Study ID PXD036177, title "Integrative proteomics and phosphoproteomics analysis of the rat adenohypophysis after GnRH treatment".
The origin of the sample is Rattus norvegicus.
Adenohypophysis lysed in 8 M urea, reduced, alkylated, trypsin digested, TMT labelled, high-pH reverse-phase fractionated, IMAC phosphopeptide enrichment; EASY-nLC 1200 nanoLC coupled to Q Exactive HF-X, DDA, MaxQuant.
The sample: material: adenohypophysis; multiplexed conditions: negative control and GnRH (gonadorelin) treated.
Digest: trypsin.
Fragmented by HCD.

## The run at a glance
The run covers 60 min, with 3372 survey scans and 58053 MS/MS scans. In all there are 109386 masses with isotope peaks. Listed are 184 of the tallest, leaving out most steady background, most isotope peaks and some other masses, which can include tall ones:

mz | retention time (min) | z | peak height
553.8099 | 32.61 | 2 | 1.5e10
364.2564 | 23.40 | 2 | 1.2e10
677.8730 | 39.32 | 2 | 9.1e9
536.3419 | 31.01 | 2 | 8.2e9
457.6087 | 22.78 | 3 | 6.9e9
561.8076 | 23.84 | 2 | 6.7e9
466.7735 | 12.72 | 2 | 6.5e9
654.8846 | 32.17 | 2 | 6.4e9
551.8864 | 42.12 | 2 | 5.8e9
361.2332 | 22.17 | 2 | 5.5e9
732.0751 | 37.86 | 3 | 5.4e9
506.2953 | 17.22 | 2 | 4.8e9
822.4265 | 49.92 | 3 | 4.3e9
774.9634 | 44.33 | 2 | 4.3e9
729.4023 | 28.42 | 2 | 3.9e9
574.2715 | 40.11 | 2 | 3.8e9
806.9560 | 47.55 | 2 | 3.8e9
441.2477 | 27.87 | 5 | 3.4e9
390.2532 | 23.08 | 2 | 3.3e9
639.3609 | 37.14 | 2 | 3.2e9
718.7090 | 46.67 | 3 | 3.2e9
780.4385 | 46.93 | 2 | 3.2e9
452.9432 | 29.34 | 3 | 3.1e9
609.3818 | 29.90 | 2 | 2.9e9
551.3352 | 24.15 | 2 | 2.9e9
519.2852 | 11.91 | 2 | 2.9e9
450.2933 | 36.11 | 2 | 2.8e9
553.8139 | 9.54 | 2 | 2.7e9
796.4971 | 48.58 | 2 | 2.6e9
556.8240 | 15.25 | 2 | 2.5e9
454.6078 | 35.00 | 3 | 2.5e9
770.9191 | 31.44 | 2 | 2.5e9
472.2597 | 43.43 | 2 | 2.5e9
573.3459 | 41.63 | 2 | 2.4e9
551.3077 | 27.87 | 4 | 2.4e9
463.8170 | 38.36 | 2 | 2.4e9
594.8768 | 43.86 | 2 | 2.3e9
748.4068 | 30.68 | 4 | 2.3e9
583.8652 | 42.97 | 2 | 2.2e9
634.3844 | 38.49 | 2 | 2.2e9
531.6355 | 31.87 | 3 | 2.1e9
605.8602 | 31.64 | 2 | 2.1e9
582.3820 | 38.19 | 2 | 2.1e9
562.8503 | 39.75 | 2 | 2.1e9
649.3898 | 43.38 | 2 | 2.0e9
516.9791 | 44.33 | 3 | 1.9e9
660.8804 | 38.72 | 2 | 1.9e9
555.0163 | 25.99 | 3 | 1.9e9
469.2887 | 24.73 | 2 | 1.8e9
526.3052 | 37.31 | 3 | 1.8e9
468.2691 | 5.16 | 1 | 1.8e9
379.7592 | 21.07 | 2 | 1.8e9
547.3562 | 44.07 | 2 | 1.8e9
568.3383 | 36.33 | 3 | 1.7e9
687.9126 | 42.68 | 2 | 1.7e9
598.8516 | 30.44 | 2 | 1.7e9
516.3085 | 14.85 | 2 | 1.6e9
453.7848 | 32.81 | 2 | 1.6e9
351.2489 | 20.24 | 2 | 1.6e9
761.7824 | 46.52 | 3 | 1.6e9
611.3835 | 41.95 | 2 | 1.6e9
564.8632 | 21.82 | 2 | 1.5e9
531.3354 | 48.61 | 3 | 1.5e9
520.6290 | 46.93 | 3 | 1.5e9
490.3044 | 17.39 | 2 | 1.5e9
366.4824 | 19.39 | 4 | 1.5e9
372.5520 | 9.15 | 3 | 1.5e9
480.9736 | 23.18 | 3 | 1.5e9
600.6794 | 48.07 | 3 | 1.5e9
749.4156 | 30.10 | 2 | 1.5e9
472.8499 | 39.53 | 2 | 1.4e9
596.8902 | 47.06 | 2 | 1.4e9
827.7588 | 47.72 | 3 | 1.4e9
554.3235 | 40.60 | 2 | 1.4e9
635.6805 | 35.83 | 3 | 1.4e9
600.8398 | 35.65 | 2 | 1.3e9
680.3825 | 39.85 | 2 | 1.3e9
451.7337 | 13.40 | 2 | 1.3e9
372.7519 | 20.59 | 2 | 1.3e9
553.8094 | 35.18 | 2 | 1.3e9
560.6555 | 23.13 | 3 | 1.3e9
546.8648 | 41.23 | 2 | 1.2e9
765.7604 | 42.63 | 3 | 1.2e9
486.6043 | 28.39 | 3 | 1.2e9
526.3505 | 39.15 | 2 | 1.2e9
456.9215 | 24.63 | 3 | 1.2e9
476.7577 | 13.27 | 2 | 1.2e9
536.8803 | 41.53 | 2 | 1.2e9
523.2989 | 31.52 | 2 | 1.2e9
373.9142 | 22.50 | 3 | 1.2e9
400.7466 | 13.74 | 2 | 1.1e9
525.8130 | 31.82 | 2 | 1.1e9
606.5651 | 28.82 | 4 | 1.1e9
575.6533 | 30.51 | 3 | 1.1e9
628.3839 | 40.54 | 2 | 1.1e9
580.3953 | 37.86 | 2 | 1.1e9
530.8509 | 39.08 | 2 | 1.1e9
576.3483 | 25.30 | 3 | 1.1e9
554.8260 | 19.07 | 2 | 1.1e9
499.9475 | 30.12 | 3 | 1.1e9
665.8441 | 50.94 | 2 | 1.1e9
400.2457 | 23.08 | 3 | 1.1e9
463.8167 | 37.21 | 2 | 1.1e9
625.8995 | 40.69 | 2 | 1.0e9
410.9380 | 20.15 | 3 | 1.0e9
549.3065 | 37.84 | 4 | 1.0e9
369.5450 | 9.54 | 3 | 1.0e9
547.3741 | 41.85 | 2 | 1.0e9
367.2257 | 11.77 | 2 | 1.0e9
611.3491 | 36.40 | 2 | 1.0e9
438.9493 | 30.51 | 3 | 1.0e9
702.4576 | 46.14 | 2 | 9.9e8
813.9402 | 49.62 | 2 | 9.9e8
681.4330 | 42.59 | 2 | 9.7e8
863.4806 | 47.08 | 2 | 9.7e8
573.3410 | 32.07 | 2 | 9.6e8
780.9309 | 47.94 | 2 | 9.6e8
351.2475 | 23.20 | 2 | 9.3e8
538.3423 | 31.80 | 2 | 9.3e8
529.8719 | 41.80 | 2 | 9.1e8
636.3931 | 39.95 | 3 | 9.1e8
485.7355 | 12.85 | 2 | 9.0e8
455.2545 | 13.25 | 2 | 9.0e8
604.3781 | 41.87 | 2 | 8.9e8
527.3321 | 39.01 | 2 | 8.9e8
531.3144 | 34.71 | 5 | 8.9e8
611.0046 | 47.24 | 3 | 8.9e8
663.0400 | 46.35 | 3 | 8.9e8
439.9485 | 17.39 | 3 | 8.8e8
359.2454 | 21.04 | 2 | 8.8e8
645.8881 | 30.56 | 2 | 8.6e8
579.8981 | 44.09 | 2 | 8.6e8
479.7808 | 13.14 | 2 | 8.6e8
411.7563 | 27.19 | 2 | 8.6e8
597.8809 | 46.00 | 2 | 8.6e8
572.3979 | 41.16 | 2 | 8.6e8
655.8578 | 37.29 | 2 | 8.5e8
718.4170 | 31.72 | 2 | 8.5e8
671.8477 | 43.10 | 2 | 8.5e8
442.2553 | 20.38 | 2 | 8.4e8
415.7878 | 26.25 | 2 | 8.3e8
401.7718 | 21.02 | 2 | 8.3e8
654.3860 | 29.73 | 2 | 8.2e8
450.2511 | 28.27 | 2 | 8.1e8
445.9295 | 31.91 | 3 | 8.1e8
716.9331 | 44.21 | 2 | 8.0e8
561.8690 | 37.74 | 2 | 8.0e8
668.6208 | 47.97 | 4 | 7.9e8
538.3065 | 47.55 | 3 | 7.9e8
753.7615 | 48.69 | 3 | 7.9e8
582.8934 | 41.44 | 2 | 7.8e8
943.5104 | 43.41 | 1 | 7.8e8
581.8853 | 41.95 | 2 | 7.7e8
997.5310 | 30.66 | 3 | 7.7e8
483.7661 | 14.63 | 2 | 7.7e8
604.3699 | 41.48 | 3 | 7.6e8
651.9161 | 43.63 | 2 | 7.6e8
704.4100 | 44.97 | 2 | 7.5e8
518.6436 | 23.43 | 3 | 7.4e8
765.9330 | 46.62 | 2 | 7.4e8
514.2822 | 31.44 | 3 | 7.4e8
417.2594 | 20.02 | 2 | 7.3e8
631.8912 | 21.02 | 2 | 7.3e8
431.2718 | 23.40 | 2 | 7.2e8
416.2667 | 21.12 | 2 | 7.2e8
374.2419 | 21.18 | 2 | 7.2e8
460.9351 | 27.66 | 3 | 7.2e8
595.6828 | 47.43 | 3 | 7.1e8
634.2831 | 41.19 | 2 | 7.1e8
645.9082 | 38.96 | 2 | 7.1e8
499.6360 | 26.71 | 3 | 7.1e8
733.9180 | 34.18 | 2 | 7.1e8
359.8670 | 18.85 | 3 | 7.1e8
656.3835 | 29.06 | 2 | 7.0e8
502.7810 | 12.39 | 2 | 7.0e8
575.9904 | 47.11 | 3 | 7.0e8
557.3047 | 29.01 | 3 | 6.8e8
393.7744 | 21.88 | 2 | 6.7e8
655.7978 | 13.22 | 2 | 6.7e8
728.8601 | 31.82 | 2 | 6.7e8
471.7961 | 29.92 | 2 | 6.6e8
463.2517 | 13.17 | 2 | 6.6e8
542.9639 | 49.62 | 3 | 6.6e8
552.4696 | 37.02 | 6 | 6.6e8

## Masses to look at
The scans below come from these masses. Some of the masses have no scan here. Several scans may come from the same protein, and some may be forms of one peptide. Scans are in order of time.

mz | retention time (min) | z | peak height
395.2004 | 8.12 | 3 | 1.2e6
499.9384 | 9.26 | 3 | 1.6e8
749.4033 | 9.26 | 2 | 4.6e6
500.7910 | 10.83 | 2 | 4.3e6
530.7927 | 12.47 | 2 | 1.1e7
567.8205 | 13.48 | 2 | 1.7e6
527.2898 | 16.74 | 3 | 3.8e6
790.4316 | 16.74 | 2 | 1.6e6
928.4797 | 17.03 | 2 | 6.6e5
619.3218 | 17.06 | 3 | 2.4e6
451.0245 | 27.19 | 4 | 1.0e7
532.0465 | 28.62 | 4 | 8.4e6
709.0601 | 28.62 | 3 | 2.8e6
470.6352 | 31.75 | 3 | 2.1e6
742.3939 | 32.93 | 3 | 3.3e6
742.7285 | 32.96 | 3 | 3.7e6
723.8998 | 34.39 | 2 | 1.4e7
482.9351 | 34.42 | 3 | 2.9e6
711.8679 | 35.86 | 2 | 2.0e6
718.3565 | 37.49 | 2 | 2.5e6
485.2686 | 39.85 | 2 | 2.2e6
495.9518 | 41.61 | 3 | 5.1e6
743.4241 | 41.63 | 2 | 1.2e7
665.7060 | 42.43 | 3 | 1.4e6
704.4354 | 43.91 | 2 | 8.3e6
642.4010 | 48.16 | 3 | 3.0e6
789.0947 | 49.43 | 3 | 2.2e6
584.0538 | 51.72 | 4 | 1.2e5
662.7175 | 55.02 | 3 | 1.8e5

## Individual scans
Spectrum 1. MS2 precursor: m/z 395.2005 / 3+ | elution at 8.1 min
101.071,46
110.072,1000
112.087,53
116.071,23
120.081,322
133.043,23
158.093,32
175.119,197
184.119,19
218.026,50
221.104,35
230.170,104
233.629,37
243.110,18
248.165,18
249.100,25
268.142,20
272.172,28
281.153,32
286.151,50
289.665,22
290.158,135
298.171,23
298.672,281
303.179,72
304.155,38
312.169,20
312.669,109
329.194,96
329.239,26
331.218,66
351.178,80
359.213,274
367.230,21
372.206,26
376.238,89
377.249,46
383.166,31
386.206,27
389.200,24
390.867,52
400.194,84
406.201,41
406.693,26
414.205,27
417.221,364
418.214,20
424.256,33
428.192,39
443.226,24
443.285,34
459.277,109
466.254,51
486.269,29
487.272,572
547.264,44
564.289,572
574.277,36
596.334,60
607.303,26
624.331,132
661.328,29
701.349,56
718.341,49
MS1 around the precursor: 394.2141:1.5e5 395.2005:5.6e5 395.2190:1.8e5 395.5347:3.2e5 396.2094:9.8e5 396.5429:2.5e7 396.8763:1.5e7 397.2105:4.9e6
Match: (+229.16)-VNC(+57.02)DHGPR
P(correct): 85%
From: von Willebrand factor (Vwf, F1M957)
Annotation: 110.07 [imm. H]; 112.09 [imm. R-NH3]; 133.04 [imm. C(cam)]; 158.09 [y1-NH3]; 175.12 [y1]; 230.17 [intact tag]; 233.63 [y4++]; 272.17 [y2]; 312.17 [y3-NH3]; 329.19 [y3]; 329.24 [b1]; 389.20 [precursor-H2O+++]; 443.29 [b2]; 466.25 [y4]; 718.34 [b4]

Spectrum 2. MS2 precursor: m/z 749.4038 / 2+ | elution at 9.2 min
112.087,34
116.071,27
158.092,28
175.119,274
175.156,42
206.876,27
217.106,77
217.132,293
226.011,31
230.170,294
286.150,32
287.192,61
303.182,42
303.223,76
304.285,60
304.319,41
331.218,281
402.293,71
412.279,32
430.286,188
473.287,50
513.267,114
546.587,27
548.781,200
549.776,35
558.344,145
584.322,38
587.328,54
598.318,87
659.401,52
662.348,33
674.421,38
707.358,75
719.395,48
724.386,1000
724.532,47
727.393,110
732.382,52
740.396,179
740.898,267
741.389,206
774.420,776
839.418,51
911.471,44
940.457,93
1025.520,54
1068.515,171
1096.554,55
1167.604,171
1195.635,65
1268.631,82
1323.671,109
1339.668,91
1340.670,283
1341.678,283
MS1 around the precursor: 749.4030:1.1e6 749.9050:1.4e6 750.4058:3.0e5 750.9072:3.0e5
Match: (+229.16)-TVQTDHNAVQR
P(correct): 99%
From: AP-1 complex subunit gamma (Ap1g1, A0A8I5Y697)
Annotation: 112.09 [imm. R-NH3]; 158.09 [y1-NH3]; 175.12 [y1]; 230.17 [intact tag]; 286.15 [y2-NH3]; 303.18 [y2]; 303.22 [a1]; 331.22 [b1]; 402.29 [a2]; 412.28 [b2-H2O]; 430.29 [b2]; 473.29 [y4]; 513.27 [b7++]; 548.78 [b8++]; 558.34 [b3]; 587.33 [y5]; 598.32 [b9++]; 659.40 [b4]; 662.35 [b10++]; 707.36 [y6-NH3]; 724.39 [y6]; 740.40 [precursor-H2O++]; 740.90 [precursor-NH3++]; 774.42 [b5]; 839.42 [y7]; 911.47 [b6]; 940.46 [y8]; 1025.52 [b7]; 1068.52 [y9]; 1096.55 [b8]; 1167.60 [y10]; 1195.64 [b9]; 1323.67 [b10]

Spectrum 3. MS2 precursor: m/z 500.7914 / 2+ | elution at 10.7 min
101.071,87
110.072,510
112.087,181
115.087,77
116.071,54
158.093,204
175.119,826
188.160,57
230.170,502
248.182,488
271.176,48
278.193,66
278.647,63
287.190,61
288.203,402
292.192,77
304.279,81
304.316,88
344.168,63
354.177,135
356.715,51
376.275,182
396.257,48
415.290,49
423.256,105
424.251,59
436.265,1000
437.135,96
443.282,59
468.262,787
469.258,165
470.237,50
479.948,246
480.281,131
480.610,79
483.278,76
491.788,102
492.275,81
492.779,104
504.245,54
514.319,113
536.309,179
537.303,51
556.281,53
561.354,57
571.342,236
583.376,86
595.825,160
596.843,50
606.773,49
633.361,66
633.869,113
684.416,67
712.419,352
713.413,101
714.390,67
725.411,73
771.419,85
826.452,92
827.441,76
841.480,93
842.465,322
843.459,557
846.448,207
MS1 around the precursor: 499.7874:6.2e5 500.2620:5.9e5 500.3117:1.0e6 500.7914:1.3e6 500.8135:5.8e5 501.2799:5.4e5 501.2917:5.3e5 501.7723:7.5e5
Match: (+229.16)-GGVAGPGTR
P(correct): 75%
From: RCG31441 (Sesn2, A0A8I5Y865), if the peptide is right
Annotation: 112.09 [imm. R-NH3]; 158.09 [y1-NH3]; 175.12 [y1]; 230.17 [intact tag]; 287.19 [b1]; 415.29 [a3]; 443.28 [b3]; 469.26 [y5-H2O]; 470.24 [y5-NH3]; 491.79 [precursor-H2O++]; 492.28 [precursor-NH3++]; 514.32 [b4]; 571.34 [b5]; 714.39 [y8]; 725.41 [b7]; 826.45 [b8]

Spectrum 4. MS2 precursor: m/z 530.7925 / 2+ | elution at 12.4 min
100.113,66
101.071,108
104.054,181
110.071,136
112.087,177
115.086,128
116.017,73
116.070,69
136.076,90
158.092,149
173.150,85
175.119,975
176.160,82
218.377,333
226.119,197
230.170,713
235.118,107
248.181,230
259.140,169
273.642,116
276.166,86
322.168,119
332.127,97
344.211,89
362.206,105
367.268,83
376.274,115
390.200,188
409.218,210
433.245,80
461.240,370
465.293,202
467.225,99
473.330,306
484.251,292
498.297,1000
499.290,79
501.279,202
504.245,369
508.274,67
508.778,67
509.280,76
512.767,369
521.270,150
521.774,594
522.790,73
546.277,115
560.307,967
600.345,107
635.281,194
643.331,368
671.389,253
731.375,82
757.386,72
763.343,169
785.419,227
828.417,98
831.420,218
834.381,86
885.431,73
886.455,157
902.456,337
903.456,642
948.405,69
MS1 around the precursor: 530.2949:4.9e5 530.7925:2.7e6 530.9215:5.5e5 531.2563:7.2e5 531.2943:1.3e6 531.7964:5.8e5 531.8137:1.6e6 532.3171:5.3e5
Match: (+229.16)-C(+57.02)AVPQTR
P(correct): 99%
From: Protein FAM234A (Fam234a, Q5M7W6)
Annotation: 101.07 [imm. Q]; 112.09 [imm. R-NH3]; 158.09 [y1-NH3]; 175.12 [y1]; 230.17 [intact tag]; 259.14 [y2-NH3]; 276.17 [y2]; 362.21 [a1]; 390.20 [b1]; 433.25 [a2]; 461.24 [b2]; 484.25 [y4-NH3]; 501.28 [y4]; 560.31 [b3]; 600.35 [y5]; 671.39 [y6]; 785.42 [b5]; 886.46 [b6]
Probable second peptide in the scan: (+229.16)-NC(+57.02)MQANPHYAR (3+, m/z 530.92): 409.22 [y3]; 504.25 [b2]; 546.28 [y4]; 635.28 [b3]; 643.33 [y5]; 763.34 [b4]; 828.42 [y7]; 834.38 [b5]

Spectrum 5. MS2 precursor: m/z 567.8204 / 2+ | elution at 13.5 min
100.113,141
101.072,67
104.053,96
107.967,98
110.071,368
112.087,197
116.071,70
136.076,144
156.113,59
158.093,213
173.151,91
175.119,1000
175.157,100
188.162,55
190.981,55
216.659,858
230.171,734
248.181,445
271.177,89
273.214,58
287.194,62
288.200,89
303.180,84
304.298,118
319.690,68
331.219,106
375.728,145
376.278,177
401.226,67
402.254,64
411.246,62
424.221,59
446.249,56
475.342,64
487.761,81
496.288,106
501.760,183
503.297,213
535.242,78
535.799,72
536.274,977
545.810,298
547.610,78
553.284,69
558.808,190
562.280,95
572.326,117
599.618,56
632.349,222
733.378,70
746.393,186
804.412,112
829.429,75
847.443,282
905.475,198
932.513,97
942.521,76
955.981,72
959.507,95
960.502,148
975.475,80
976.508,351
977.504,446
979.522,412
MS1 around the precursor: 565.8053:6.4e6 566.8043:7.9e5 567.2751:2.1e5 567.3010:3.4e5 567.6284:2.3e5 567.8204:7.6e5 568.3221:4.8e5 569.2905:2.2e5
Match: (+229.16)-TATENTLR
P(correct): 99%
From: Crystallin beta-gamma domain containing 3 (Crybg3, M0RDY6)
Annotation: 112.09 [imm. R-NH3]; 158.09 [y1-NH3]; 175.12 [y1]; 230.17 [intact tag]; 271.18 [y2-NH3]; 288.20 [y2]; 331.22 [b1]; 402.25 [b2]; 503.30 [b3]; 558.81 [precursor-H2O++]; 632.35 [b4]; 733.38 [y6]; 746.39 [b5]; 804.41 [y7]; 829.43 [b6-H2O]; 847.44 [b6]; 942.52 [b7-H2O]; 960.50 [b7]

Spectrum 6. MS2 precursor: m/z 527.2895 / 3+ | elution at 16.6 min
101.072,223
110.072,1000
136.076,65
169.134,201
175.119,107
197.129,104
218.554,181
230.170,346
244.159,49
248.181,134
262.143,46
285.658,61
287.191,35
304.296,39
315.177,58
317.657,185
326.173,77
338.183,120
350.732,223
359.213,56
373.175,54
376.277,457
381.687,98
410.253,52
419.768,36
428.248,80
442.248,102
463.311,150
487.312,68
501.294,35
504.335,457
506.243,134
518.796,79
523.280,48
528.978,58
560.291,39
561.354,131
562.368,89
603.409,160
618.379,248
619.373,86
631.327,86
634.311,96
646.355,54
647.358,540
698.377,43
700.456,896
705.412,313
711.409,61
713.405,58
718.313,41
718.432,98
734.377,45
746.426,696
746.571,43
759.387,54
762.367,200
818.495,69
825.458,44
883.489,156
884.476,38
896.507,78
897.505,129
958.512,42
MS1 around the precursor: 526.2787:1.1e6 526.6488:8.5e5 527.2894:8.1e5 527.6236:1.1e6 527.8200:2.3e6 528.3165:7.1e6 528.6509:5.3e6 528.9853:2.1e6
Match: (+229.16)-EM(+15.99)QQLSGGQK(+229.16)
P(correct): 99%
From: Structural maintenance of chromosomes protein 3 (Smc3, P97690)
Annotation: 101.07 [imm. Q]; 230.17 [intact tag]; 244.16 [y2-NH3++]; 359.21 [b1]; 376.28 [y1]; 442.25 [b2-CH4SO]; 487.31 [y2-NH3]; 504.34 [y2]; 561.35 [y3]; 618.38 [y4]; 634.31 [b3]; 705.41 [y5]; 734.38 [a4]; 762.37 [b4]; 818.50 [y6]

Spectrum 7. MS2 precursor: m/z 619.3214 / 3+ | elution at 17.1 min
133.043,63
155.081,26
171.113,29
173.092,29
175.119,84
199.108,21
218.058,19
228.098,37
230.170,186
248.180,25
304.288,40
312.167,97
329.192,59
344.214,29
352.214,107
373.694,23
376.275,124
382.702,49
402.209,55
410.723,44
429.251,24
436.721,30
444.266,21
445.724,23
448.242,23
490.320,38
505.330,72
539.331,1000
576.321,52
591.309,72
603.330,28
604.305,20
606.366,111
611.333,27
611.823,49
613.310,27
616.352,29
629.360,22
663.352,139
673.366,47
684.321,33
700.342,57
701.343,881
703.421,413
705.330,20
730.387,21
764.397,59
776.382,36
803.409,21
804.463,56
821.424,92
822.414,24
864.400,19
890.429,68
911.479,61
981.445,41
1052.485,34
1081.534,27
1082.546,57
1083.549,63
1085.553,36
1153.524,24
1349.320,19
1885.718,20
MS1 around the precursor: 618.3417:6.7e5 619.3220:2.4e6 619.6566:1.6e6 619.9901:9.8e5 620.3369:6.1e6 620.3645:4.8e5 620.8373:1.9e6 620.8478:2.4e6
Match: (+229.16)-SSTSATGC(+57.02)ATPTEK(+229.16)
P(correct): 98%
From: Glucocorticoid receptor (Nr3c1, P06536)
Annotation: 133.04 [imm. C(cam)]; 230.17 [intact tag]; 352.21 [y4++]; 376.28 [y1]; 429.25 [y6-H2O++]; 606.37 [y3]; 613.31 [precursor-H2O+++]; 663.35 [b5]; 703.42 [y4]; 764.40 [b6]; 803.41 [b7-H2O]; 804.46 [y5]; 821.42 [b7]; 981.45 [b8]; 1052.49 [b9]; 1153.52 [b10]

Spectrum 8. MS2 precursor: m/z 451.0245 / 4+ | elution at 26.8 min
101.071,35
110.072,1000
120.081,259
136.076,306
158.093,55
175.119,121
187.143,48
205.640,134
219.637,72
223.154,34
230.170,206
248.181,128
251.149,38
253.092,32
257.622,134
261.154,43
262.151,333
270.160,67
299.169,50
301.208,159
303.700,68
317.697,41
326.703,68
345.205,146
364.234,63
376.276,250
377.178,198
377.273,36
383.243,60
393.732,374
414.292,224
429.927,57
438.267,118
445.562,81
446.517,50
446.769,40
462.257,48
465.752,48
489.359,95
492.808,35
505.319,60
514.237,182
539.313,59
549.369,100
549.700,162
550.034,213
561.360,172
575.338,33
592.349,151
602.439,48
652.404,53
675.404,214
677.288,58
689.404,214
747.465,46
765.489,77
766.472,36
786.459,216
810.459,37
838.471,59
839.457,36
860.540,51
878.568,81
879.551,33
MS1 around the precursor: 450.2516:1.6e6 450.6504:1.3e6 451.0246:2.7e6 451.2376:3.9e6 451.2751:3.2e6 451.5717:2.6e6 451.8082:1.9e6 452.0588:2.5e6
Match: (+229.16)-AHTLILHPPSEK(+229.16)
P(correct): 99%
From: Endoplasmic reticulum transmembrane helix translocase (Atp13a1, A6KAB6)
Annotation: 110.07 [imm. H]; 219.64 [b2++]; 223.15 [internal LH-CO]; 230.17 [intact tag]; 251.15 [internal LH]; 261.15 [b3-H2O++]; 270.16 [b3++]; 301.21 [b1]; 317.70 [b4-H2O++]; 326.70 [b4++]; 345.21 [y4++]; 364.23 [internal ILH]; 376.28 [y1]; 383.24 [b5++]; 393.73 [y5++]; 438.27 [b2]; 446.52 [precursor-H2O++++]; 446.77 [precursor-NH3++++]; 462.26 [y6++]; 505.32 [y2]; 539.31 [b3]; 592.35 [y3]; 652.40 [b4]; 689.40 [y4]; 747.47 [b5-H2O]; 765.49 [b5]; 786.46 [y5]; 878.57 [b6]
Probable second peptide in the scan: (+229.16)-ALFNYHDSR (3+, m/z 451.24): 175.12 [y1]; 262.15 [y2]; 377.18 [y3]; 414.29 [b2]; 514.24 [y4]; 561.36 [b3]; 675.40 [b4]; 838.47 [b5]

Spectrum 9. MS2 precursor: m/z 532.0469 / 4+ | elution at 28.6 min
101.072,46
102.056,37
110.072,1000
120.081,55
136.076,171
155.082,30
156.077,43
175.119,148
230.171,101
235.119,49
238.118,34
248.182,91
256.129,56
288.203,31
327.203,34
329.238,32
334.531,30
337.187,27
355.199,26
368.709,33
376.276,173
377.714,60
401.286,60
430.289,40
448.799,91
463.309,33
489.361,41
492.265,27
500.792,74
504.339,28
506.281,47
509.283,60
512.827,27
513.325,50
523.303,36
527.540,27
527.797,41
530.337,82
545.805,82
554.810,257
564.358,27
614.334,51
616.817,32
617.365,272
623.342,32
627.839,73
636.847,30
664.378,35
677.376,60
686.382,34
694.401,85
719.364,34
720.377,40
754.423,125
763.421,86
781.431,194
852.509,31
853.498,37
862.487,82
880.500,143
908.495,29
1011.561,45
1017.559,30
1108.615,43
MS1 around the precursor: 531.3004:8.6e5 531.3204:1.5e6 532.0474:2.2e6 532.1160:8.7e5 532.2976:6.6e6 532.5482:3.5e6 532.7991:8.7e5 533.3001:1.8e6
Match: (+229.16)-VTTYSVHPGTVHSELIR
P(correct): 99%
From: NADP-retinol dehydrogenase (Rdh11, Q6TUD3)
Annotation: 102.06 [imm. E]; 110.07 [imm. H]; 136.08 [imm. Y]; 155.08 [internal PG]; 175.12 [y1]; 230.17 [intact tag]; 235.12 [internal HP]; 238.12 [internal PGT-H2O]; 256.13 [internal PGT]; 288.20 [y2]; 329.24 [b1]; 355.20 [internal PGTV]; 368.71 [y6-H2O++]; 377.71 [y6++]; 401.29 [y3]; 430.29 [b2]; 506.28 [y9++]; 509.28 [b7++]; 513.33 [b3-H2O]; 527.54 [precursor-H2O++++]; 527.80 [precursor-NH3++++]; 530.34 [y4]; 545.81 [y10-H2O++]; 554.81 [y10++]; 614.33 [y11-H2O++]; 617.37 [y5]; 623.34 [y11++]; 627.84 [b10-H2O++]; 636.85 [b10++]; 677.38 [b11-H2O++]; 686.38 [b11++]; 694.40 [b4]; 754.42 [y6]; 763.42 [b5-H2O]; 781.43 [b5]; 852.51 [a6]; 853.50 [y7]; 862.49 [b6-H2O]; 880.50 [b6]; 1011.56 [y9]; 1017.56 [b7]; 1108.62 [y10]

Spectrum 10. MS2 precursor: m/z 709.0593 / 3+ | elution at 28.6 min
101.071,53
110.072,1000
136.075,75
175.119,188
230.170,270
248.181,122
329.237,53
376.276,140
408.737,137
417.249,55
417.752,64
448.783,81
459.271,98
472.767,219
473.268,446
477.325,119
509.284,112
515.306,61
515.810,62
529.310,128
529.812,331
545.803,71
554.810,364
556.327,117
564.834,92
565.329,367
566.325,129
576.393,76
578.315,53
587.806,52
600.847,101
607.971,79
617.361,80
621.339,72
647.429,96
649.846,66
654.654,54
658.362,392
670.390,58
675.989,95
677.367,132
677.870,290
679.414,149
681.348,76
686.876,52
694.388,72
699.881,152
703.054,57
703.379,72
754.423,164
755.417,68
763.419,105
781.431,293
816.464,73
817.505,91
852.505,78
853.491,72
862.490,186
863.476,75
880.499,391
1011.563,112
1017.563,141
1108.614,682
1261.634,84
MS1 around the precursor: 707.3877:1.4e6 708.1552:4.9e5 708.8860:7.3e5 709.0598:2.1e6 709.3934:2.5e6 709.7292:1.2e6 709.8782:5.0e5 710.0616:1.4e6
Same neutral mass as scan 9, at another charge and at about the same time. The peaks in common include scan 9's b7++, y1, y5, y6, y7, y9, y10 and y10++.
Match: (+229.16)-VTTYSVHPGTVHSELIR
P(correct): 99%
From: NADP-retinol dehydrogenase (Rdh11, Q6TUD3)
Annotation: 110.07 [imm. H]; 136.08 [imm. Y]; 175.12 [y1]; 230.17 [intact tag]; 329.24 [b1]; 509.28 [b7++]; 545.80 [y10-H2O++]; 554.81 [y10++]; 617.36 [y5]; 677.37 [b11-H2O++]; 703.05 [precursor-H2O+++]; 703.38 [precursor-NH3+++]; 754.42 [y6]; 763.42 [b5-H2O]; 781.43 [b5]; 852.51 [a6]; 853.49 [y7]; 862.49 [b6-H2O]; 880.50 [b6]; 1011.56 [y9]; 1017.56 [b7]; 1108.61 [y10]

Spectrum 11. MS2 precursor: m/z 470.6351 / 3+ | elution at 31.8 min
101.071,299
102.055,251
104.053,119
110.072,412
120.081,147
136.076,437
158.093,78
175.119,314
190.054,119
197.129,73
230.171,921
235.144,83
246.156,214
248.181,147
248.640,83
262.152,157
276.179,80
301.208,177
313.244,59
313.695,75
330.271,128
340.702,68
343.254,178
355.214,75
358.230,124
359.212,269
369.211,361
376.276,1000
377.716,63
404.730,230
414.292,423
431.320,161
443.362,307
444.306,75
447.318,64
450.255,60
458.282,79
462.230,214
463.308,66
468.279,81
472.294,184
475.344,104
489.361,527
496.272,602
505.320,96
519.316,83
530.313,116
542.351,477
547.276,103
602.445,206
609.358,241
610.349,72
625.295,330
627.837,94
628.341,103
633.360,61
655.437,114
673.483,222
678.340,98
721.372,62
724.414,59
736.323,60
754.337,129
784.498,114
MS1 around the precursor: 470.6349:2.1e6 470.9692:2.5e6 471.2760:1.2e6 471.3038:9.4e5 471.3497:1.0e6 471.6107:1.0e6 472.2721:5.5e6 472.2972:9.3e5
Match: (+229.16)-EHIQALLK(+229.16)
P(correct): 99%
From: RCG31441 (Sesn2, A0A8I5Y865)
Annotation: 101.07 [imm. Q]; 102.06 [imm. E]; 110.07 [imm. H]; 230.17 [intact tag]; 248.64 [b2++]; 359.21 [b1]; 369.21 [b4++]; 376.28 [y1]; 404.73 [b5++]; 468.28 [a2]; 489.36 [y2]; 496.27 [b2]; 602.45 [y3]; 609.36 [b3]; 673.48 [y4]
Probable second peptide in the scan: (+229.16)-AIQLEYSEAR (3+, m/z 470.26): 175.12 [y1]; 246.16 [y2]; 414.29 [b2]; 462.23 [y4]; 542.35 [b3]; 625.30 [y5]; 655.44 [b4]; 754.34 [y6]

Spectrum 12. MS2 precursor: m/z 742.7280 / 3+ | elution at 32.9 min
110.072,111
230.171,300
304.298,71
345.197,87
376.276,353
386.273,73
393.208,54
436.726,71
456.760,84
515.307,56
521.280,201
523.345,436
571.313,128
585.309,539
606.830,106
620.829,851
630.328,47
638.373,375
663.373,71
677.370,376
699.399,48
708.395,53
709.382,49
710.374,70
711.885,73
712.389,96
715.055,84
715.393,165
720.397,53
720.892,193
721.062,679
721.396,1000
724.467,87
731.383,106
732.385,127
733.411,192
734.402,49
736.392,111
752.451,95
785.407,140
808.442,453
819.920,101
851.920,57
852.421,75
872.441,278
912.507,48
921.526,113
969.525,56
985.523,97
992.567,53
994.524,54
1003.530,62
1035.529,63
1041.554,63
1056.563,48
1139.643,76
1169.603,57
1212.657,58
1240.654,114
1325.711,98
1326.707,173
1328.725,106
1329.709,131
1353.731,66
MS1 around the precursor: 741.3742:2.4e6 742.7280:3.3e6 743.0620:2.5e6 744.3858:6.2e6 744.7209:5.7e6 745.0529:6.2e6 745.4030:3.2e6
Match: (+229.16)-RPTQAEEQALSM(+15.99)DFK(+229.16) at M+1
P(correct): 99%
From: Transmembrane ascorbate-dependent reductase CYB561 (Cyb561, A0ABK0LW04)
Annotation: 230.17 [intact tag]; 376.28 [y1]; 386.27 [b1]; 393.21 [y4++]; 436.73 [y5++]; 456.76 [b6++]; 521.28 [b7++]; 523.35 [y2]; 585.31 [b8++]; 620.83 [b9++]; 638.37 [y3]; 677.37 [b10++]; 711.89 [b11-H2O++]; 712.39 [b11-H2O++ 13C]; 720.89 [b11++]; 721.06 [precursor-CH4SO+++]; 721.40 [precursor-CH4SO+++ 13C]; 736.39 [precursor-H2O+++]; 785.41 [y4]; 808.44 [y5-CH4SO]; 851.92 [b13++]; 852.42 [b13++ 13C]; 872.44 [y5]; 912.51 [b6]; 921.53 [y6-CH4SO]; 985.52 [y6]; 992.57 [y7-CH4SO]; 1041.55 [b7]; 1056.56 [y7]; 1169.60 [b8]; 1212.66 [a9]; 1240.65 [b9]; 1353.73 [b10]

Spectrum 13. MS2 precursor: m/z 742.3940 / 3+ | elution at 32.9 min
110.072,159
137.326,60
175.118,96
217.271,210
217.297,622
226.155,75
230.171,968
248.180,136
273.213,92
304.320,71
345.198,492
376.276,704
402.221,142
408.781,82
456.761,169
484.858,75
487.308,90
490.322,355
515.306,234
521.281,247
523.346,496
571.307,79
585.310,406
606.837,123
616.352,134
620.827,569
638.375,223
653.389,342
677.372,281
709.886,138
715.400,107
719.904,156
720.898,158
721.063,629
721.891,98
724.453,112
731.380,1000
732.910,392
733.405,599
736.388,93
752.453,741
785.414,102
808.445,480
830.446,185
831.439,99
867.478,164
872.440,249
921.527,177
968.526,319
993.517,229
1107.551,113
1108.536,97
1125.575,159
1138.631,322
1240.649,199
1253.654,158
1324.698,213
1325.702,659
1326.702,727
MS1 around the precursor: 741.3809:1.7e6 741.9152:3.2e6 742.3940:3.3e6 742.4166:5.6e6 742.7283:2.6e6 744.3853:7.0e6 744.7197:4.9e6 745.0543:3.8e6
Match: (+229.16)-RPTQAEEQALSM(+15.99)DFK(+229.16)
P(correct): 99%
From: Transmembrane ascorbate-dependent reductase CYB561 (Cyb561, A0ABK0LW04)
Annotation: 230.17 [intact tag]; 376.28 [y1]; 456.76 [b6++]; 521.28 [b7++]; 523.35 [y2]; 585.31 [b8++]; 620.83 [b9++]; 638.38 [y3]; 677.37 [b10++]; 721.06 [precursor-CH4SO+++]; 736.39 [precursor-H2O+++]; 785.41 [y4]; 808.45 [y5-CH4SO]; 872.44 [y5]; 921.53 [y6-CH4SO]; 1240.65 [b9]
Probable second peptide in the scan: (+229.16)-DGLTDVYNK(+229.16) (2+, m/z 741.92): 402.22 [b2]; 490.32 [y2]; 515.31 [b3]; 616.35 [b4]; 731.38 [b5]; 752.45 [y4]; 830.45 [b6]; 867.48 [y5]; 968.53 [y6]; 993.52 [b7]; 1107.55 [b8]; 1138.63 [y8]

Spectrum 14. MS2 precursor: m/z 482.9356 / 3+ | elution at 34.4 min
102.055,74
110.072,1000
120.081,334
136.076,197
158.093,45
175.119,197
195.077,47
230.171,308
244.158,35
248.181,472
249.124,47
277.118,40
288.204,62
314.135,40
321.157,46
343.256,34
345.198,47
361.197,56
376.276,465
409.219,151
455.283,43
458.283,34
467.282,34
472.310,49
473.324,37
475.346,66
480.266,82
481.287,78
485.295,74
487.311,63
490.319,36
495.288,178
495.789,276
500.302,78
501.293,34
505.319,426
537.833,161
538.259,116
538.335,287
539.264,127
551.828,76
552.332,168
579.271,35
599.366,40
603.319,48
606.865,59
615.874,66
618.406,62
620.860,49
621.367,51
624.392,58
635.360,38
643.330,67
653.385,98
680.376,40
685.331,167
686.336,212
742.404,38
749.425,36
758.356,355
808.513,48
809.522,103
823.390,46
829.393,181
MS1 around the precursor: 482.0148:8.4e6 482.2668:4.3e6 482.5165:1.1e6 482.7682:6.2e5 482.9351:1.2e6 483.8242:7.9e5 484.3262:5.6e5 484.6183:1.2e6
Match: (+229.16)-YSYDALEK(+229.16)
P(correct): 99%
From: Endoplasmic reticulum transmembrane helix translocase (Atp13a1, A6KAB6)
Annotation: 102.06 [imm. E]; 136.08 [imm. Y]; 230.17 [intact tag]; 244.16 [y2-H2O++]; 376.28 [y1]; 480.27 [b2]; 487.31 [y2-H2O]; 505.32 [y2]; 618.41 [y3]; 643.33 [b3]; 758.36 [b4]; 829.39 [b5]

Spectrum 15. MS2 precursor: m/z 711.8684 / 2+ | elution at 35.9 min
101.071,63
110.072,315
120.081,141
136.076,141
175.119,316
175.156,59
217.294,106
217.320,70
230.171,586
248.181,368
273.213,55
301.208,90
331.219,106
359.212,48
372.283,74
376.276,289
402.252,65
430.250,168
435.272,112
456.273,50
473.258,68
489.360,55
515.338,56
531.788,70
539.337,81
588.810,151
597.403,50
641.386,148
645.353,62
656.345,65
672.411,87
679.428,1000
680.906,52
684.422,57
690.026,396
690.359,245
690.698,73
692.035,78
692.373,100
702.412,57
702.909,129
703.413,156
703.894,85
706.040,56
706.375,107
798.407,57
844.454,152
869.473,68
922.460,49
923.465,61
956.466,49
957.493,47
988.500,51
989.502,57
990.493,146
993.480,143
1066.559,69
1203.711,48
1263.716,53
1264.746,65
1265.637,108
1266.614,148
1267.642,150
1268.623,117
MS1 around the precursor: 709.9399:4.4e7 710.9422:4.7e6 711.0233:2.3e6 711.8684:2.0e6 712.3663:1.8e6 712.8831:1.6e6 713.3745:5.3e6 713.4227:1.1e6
Match: (+229.16)-AEPEVNMFTR
P(correct): 90%
From: Crystallin beta-gamma domain containing 3 (Crybg3, M0RDY6)
Annotation: 120.08 [imm. F]; 175.12 [y1]; 230.17 [intact tag]; 273.21 [a1]; 301.21 [b1]; 402.25 [a2]; 430.25 [b2]; 656.35 [b4]; 993.48 [y8]

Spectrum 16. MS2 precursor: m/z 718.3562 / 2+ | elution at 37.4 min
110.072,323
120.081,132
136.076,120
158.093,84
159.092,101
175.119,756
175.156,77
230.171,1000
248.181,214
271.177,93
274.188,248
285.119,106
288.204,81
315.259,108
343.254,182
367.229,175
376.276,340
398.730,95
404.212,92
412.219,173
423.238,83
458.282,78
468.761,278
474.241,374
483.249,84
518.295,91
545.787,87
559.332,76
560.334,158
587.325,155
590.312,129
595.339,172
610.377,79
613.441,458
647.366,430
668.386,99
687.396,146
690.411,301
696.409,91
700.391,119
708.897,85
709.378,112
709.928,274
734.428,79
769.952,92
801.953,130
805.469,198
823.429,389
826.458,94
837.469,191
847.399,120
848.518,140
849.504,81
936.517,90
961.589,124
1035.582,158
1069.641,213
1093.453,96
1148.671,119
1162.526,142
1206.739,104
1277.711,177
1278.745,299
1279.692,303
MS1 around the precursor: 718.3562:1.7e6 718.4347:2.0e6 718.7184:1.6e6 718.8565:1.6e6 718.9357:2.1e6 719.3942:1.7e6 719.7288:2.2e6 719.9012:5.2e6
Match: (+229.16)-LC(+57.02)SPC(+57.02)WEVR
P(correct): 99%
From: Integrator complex assembly factor BRAT1 (Brat1, D3ZSM9)
Annotation: 158.09 [y1-NH3]; 159.09 [imm. W]; 175.12 [y1]; 230.17 [intact tag]; 274.19 [y2]; 315.26 [a1]; 343.25 [b1]; 590.31 [b3]; 847.40 [b5]; 1093.45 [y8]; 1162.53 [b7]
Probable second peptide in the scan: (+229.16)-HNNLDLVIIR (2+, m/z 718.43): 288.20 [y2]; 613.44 [y5]; 823.43 [b5]; 1035.58 [b7]; 1069.64 [y9]

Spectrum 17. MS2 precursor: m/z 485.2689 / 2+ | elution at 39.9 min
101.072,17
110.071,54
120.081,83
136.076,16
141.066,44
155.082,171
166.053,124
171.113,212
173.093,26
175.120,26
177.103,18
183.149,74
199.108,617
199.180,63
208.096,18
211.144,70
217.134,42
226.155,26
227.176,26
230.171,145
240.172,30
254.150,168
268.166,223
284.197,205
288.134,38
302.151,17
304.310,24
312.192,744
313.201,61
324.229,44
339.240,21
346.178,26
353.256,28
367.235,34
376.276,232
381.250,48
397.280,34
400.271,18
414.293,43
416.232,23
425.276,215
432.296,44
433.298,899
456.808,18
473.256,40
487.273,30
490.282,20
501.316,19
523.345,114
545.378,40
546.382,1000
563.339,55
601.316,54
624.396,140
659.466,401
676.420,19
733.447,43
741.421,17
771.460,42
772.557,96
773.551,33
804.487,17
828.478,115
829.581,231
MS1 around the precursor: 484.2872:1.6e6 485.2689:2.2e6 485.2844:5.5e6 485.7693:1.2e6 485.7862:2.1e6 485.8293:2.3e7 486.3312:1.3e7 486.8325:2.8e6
Match: (+229.16)-IGYLGAM(+15.99)
P(correct): 55%
From: AP-1 complex subunit gamma (Ap1g1, A0A8I5Y697), if the peptide is right
Annotation: 136.08 [imm. Y]; 166.05 [y1]; 173.09 [y2-CH4SO]; 230.17 [intact tag]; 400.27 [b2]; 563.34 [b3]; 676.42 [b4]; 733.45 [b5]; 804.49 [b6]

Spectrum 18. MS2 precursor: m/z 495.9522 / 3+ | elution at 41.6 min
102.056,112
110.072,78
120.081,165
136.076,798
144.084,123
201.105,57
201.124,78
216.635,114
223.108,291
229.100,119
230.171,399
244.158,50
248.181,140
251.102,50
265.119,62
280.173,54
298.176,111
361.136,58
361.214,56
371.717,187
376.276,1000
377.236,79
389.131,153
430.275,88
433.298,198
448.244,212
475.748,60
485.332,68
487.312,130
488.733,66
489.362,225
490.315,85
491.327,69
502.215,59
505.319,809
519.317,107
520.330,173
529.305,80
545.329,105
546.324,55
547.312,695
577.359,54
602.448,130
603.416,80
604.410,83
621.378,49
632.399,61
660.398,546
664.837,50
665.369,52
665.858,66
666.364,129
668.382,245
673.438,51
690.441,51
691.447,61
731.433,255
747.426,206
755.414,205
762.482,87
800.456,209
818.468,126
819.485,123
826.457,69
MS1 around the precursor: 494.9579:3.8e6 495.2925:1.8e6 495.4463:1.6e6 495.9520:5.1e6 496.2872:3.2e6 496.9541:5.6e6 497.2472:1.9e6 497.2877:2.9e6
Match: (+229.16)-MSVLASYEK(+229.16)
P(correct): 99%
From: Endoplasmic reticulum transmembrane helix translocase (Atp13a1, A6KAB6)
Annotation: 102.06 [imm. E]; 136.08 [imm. Y]; 223.11 [internal SY-CO]; 230.17 [intact tag]; 244.16 [y2-H2O++]; 251.10 [internal SY]; 361.21 [b1]; 376.28 [y1]; 448.24 [b2]; 487.31 [y2-H2O]; 505.32 [y2]; 519.32 [a3]; 529.31 [b3-H2O]; 547.31 [b3]; 632.40 [a4]; 660.40 [b4]; 668.38 [y3]; 731.43 [b5]; 755.41 [y4]; 800.46 [b6-H2O]; 818.47 [b6]; 826.46 [y5]

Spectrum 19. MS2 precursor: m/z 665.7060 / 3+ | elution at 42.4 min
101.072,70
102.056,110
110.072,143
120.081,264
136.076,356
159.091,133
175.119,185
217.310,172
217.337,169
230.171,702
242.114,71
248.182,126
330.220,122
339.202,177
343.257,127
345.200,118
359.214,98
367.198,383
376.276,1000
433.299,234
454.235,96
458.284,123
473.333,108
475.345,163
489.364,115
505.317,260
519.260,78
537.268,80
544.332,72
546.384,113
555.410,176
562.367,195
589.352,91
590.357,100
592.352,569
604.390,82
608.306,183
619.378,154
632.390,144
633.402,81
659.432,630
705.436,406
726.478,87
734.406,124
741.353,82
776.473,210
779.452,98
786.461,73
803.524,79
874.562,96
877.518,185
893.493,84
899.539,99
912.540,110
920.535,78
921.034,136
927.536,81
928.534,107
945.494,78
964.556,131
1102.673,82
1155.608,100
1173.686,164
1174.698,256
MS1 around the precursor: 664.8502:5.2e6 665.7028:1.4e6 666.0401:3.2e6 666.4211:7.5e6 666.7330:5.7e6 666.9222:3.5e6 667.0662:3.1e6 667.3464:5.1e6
Match: (+229.16)-ILVGNEGC(+57.02)TYPSVK(+229.16)
P(correct): 99%
From: von Willebrand factor (Vwf, F1M957)
Annotation: 102.06 [imm. E]; 136.08 [imm. Y]; 230.17 [intact tag]; 330.22 [y4++]; 343.26 [b1]; 376.28 [y1]; 475.35 [y2]; 555.41 [b3]; 659.43 [y4]; 726.48 [b5]; 912.54 [b7]; 1155.61 [b9-H2O]

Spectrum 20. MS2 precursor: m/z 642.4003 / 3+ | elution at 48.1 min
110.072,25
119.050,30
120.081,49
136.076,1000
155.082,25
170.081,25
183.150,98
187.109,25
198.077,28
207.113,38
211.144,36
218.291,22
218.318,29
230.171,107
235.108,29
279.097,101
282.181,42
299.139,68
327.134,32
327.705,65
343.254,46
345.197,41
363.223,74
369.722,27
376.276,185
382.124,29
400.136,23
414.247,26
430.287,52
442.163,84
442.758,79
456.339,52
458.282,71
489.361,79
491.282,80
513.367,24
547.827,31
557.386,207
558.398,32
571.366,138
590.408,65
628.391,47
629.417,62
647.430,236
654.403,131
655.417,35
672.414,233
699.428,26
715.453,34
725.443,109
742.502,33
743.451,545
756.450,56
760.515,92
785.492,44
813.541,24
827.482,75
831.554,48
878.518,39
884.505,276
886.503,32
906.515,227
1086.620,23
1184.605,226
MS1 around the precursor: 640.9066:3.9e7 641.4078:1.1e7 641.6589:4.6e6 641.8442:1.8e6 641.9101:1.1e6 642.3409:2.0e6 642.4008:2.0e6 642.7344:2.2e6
Match: (+229.16)-LSPTQAGPLALGTLK(+229.16)
P(correct): 99%
From: Integrator complex assembly factor BRAT1 (Brat1, D3ZSM9)
Annotation: 230.17 [intact tag]; 282.18 [internal PLA]; 343.25 [b1]; 376.28 [y1]; 430.29 [b2]; 489.36 [y2]; 590.41 [y3]; 628.39 [b4]; 629.42 [y4-H2O]; 647.43 [y4]; 742.50 [y5-H2O]; 756.45 [b5]; 760.52 [y5]; 813.54 [y6-H2O]; 827.48 [b6]; 831.55 [y6]; 884.51 [b7]

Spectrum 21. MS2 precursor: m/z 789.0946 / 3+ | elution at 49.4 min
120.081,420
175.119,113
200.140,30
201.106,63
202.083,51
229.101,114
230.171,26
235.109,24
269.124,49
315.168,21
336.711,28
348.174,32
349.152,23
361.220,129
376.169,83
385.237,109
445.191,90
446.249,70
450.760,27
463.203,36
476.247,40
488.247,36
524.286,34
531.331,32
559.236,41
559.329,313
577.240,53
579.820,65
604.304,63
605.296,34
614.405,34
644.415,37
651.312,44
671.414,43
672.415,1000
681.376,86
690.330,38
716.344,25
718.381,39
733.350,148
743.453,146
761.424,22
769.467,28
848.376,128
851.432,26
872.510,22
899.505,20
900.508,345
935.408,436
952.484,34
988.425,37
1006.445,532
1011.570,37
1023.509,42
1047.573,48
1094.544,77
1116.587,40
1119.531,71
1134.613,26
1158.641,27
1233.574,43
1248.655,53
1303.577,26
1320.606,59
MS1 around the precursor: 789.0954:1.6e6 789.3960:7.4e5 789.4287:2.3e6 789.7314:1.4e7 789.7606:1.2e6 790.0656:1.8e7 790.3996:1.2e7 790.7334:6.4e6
Match: (+229.16)-VSVVEPGNFIAATSLYSPER
P(correct): 99%
From: D-beta-hydroxybutyrate dehydrogenase, mitochondrial (Bdh1, P29147)
Annotation: 120.08 [imm. F]; 175.12 [y1]; 230.17 [intact tag]; 488.25 [y4]; 614.41 [b4]; 651.31 [y5]; 743.45 [b5]; 851.43 [y7]; 952.48 [y8]; 1011.57 [b8]; 1023.51 [y9]; 1094.54 [y10]; 1158.64 [b9]
Probable second peptide in the scan: (+229.16)-SEIIPMFSNLASDEQDSVR (3+, m/z 789.73): 361.22 [y3]; 446.25 [b2]; 476.25 [y4]; 559.33 [b3]; 604.30 [y5]; 672.42 [b4]; 733.35 [y6]; 769.47 [b5]; 848.38 [y7]; 900.51 [b6]; 935.41 [y8]; 1006.45 [y9]; 1047.57 [b7]; 1119.53 [y10]; 1134.61 [b8]; 1233.57 [y11]; 1248.66 [b9]; 1320.61 [y12]

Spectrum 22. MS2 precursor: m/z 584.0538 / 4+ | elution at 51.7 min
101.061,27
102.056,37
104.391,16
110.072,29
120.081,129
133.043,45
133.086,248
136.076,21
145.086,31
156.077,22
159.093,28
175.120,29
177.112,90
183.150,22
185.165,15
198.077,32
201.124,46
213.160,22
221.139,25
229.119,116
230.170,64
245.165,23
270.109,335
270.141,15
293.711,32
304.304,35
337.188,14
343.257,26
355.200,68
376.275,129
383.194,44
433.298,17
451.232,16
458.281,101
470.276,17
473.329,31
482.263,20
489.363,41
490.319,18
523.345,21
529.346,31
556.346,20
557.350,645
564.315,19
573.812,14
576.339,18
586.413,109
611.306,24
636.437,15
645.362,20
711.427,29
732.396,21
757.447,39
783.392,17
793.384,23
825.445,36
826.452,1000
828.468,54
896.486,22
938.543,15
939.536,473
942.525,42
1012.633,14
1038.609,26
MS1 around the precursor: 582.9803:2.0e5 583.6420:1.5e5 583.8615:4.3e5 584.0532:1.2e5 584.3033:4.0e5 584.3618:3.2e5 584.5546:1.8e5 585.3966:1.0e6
Match: (+229.16)-LWLDANPWDC(+57.02)SC(+57.02)PLK(+229.16)
P(correct): 90%
From: Insulin-like growth factor-binding protein complex acid labile subunit (Igfals, P35859)
Annotation: 133.04 [imm. C(cam)]; 159.09 [imm. W]; 230.17 [intact tag]; 293.71 [y3++]; 343.26 [b1]; 376.28 [y1]; 489.36 [y2]; 586.41 [y3]; 757.45 [b4]; 828.47 [b5]; 942.53 [b6]

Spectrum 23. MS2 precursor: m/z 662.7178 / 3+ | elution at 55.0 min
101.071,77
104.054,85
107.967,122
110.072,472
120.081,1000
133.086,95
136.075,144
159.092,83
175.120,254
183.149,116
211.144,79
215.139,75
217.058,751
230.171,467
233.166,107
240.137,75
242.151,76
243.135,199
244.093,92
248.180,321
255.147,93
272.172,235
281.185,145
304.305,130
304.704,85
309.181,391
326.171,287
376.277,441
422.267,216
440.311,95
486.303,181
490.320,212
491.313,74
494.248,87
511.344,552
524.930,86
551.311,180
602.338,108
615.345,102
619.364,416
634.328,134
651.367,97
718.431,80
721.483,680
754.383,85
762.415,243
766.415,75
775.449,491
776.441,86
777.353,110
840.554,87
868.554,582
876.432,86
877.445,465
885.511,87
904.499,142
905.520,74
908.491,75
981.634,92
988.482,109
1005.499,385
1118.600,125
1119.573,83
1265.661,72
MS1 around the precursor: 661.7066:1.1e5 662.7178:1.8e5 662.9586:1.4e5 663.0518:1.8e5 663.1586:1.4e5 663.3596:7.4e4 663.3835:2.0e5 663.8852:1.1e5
Match: (+229.16)-PIAPIFIQDFETLPR
P(correct): 99%
From: von Willebrand factor (Vwf, F1M957)
Annotation: 101.07 [imm. Q]; 120.08 [imm. F]; 175.12 [y1]; 183.15 [internal PI-CO]; 211.14 [internal PI]; 215.14 [internal TL]; 230.17 [intact tag]; 242.15 [internal IQ]; 244.09 [internal QD]; 255.15 [y2-NH3]; 272.17 [y2]; 440.31 [b2]; 486.30 [y4]; 494.25 [y8-H2O++]; 511.34 [b3]; 615.35 [y5]; 721.48 [b5]; 762.42 [y6]; 840.55 [a6]; 868.55 [b6]; 877.45 [y7]; 981.63 [b7]; 988.48 [y8-NH3]; 1005.50 [y8]; 1118.60 [y9]; 1265.66 [y10]

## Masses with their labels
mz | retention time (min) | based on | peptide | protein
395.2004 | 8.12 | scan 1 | (+229.16)-VNC(+57.02)DHGPR | Vwf
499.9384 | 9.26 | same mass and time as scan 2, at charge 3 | (+229.16)-TVQTDHNAVQR | Ap1g1
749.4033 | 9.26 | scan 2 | (+229.16)-TVQTDHNAVQR | Ap1g1
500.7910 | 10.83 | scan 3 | (+229.16)-GGVAGPGTR (uncertain) | Sesn2, if the peptide is right
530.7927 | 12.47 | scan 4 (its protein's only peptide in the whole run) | (+229.16)-C(+57.02)AVPQTR | Fam234a (rests on one peptide)
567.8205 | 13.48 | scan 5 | (+229.16)-TATENTLR | Crybg3
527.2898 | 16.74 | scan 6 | (+229.16)-EM(+15.99)QQLSGGQK(+229.16) | Smc3
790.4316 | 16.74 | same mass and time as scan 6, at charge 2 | (+229.16)-EM(+15.99)QQLSGGQK(+229.16) | Smc3
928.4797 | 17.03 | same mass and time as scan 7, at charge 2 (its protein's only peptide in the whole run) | (+229.16)-SSTSATGC(+57.02)ATPTEK(+229.16) | Nr3c1 (rests on one peptide)
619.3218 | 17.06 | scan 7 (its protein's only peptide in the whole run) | (+229.16)-SSTSATGC(+57.02)ATPTEK(+229.16) | Nr3c1 (rests on one peptide)
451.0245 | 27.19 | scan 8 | (+229.16)-AHTLILHPPSEK(+229.16) | Atp13a1
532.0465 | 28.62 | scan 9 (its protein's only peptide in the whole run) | (+229.16)-VTTYSVHPGTVHSELIR | Rdh11 (rests on one peptide)
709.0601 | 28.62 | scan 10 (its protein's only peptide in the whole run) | (+229.16)-VTTYSVHPGTVHSELIR | Rdh11 (rests on one peptide)
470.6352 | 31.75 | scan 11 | (+229.16)-EHIQALLK(+229.16) | Sesn2
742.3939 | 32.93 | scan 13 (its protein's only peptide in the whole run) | (+229.16)-RPTQAEEQALSM(+15.99)DFK(+229.16) | Cyb561 (rests on one peptide)
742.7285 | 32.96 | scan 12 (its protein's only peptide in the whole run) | (+229.16)-RPTQAEEQALSM(+15.99)DFK(+229.16) at M+1 | Cyb561 (rests on one peptide)
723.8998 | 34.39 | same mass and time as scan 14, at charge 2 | (+229.16)-YSYDALEK(+229.16) | Atp13a1
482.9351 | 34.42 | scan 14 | (+229.16)-YSYDALEK(+229.16) | Atp13a1
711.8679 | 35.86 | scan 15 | (+229.16)-AEPEVNMFTR | Crybg3
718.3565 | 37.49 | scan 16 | (+229.16)-LC(+57.02)SPC(+57.02)WEVR | Brat1
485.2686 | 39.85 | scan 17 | (+229.16)-IGYLGAM(+15.99) (uncertain) | Ap1g1, if the peptide is right
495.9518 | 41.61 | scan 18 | (+229.16)-MSVLASYEK(+229.16) | Atp13a1
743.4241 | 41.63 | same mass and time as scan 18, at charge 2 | (+229.16)-MSVLASYEK(+229.16) | Atp13a1
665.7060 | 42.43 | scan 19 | (+229.16)-ILVGNEGC(+57.02)TYPSVK(+229.16) | Vwf
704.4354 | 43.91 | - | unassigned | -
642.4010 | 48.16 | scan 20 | (+229.16)-LSPTQAGPLALGTLK(+229.16) | Brat1
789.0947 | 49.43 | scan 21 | (+229.16)-VSVVEPGNFIAATSLYSPER | Bdh1
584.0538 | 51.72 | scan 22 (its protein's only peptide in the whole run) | (+229.16)-LWLDANPWDC(+57.02)SC(+57.02)PLK(+229.16) | Igfals (rests on one peptide)
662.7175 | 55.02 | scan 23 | (+229.16)-PIAPIFIQDFETLPR | Vwf

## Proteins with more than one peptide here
- Scans 1, 19 and 23: 3 peptides of von Willebrand factor (Vwf, F1M957). These scans cover residues 907-920, 1645-1659 and 1917-1924 of its 2812 residues.
- Scans 5 and 15: 2 peptides of Crystallin beta-gamma domain containing 3 (Crybg3, M0RDY6). These scans cover residues 392-399 and 1563-1572 of its 2952 residues.
- Scans 8, 14 and 18: 3 peptides of Endoplasmic reticulum transmembrane helix translocase (Atp13a1, A6KAB6). These scans cover residues 173-180, 627-635 and 761-772 of its 1197 residues.
- Scans 16 and 20: 2 peptides of Integrator complex assembly factor BRAT1 (Brat1, D3ZSM9). These scans cover residues 290-304 and 509-517 of its 816 residues.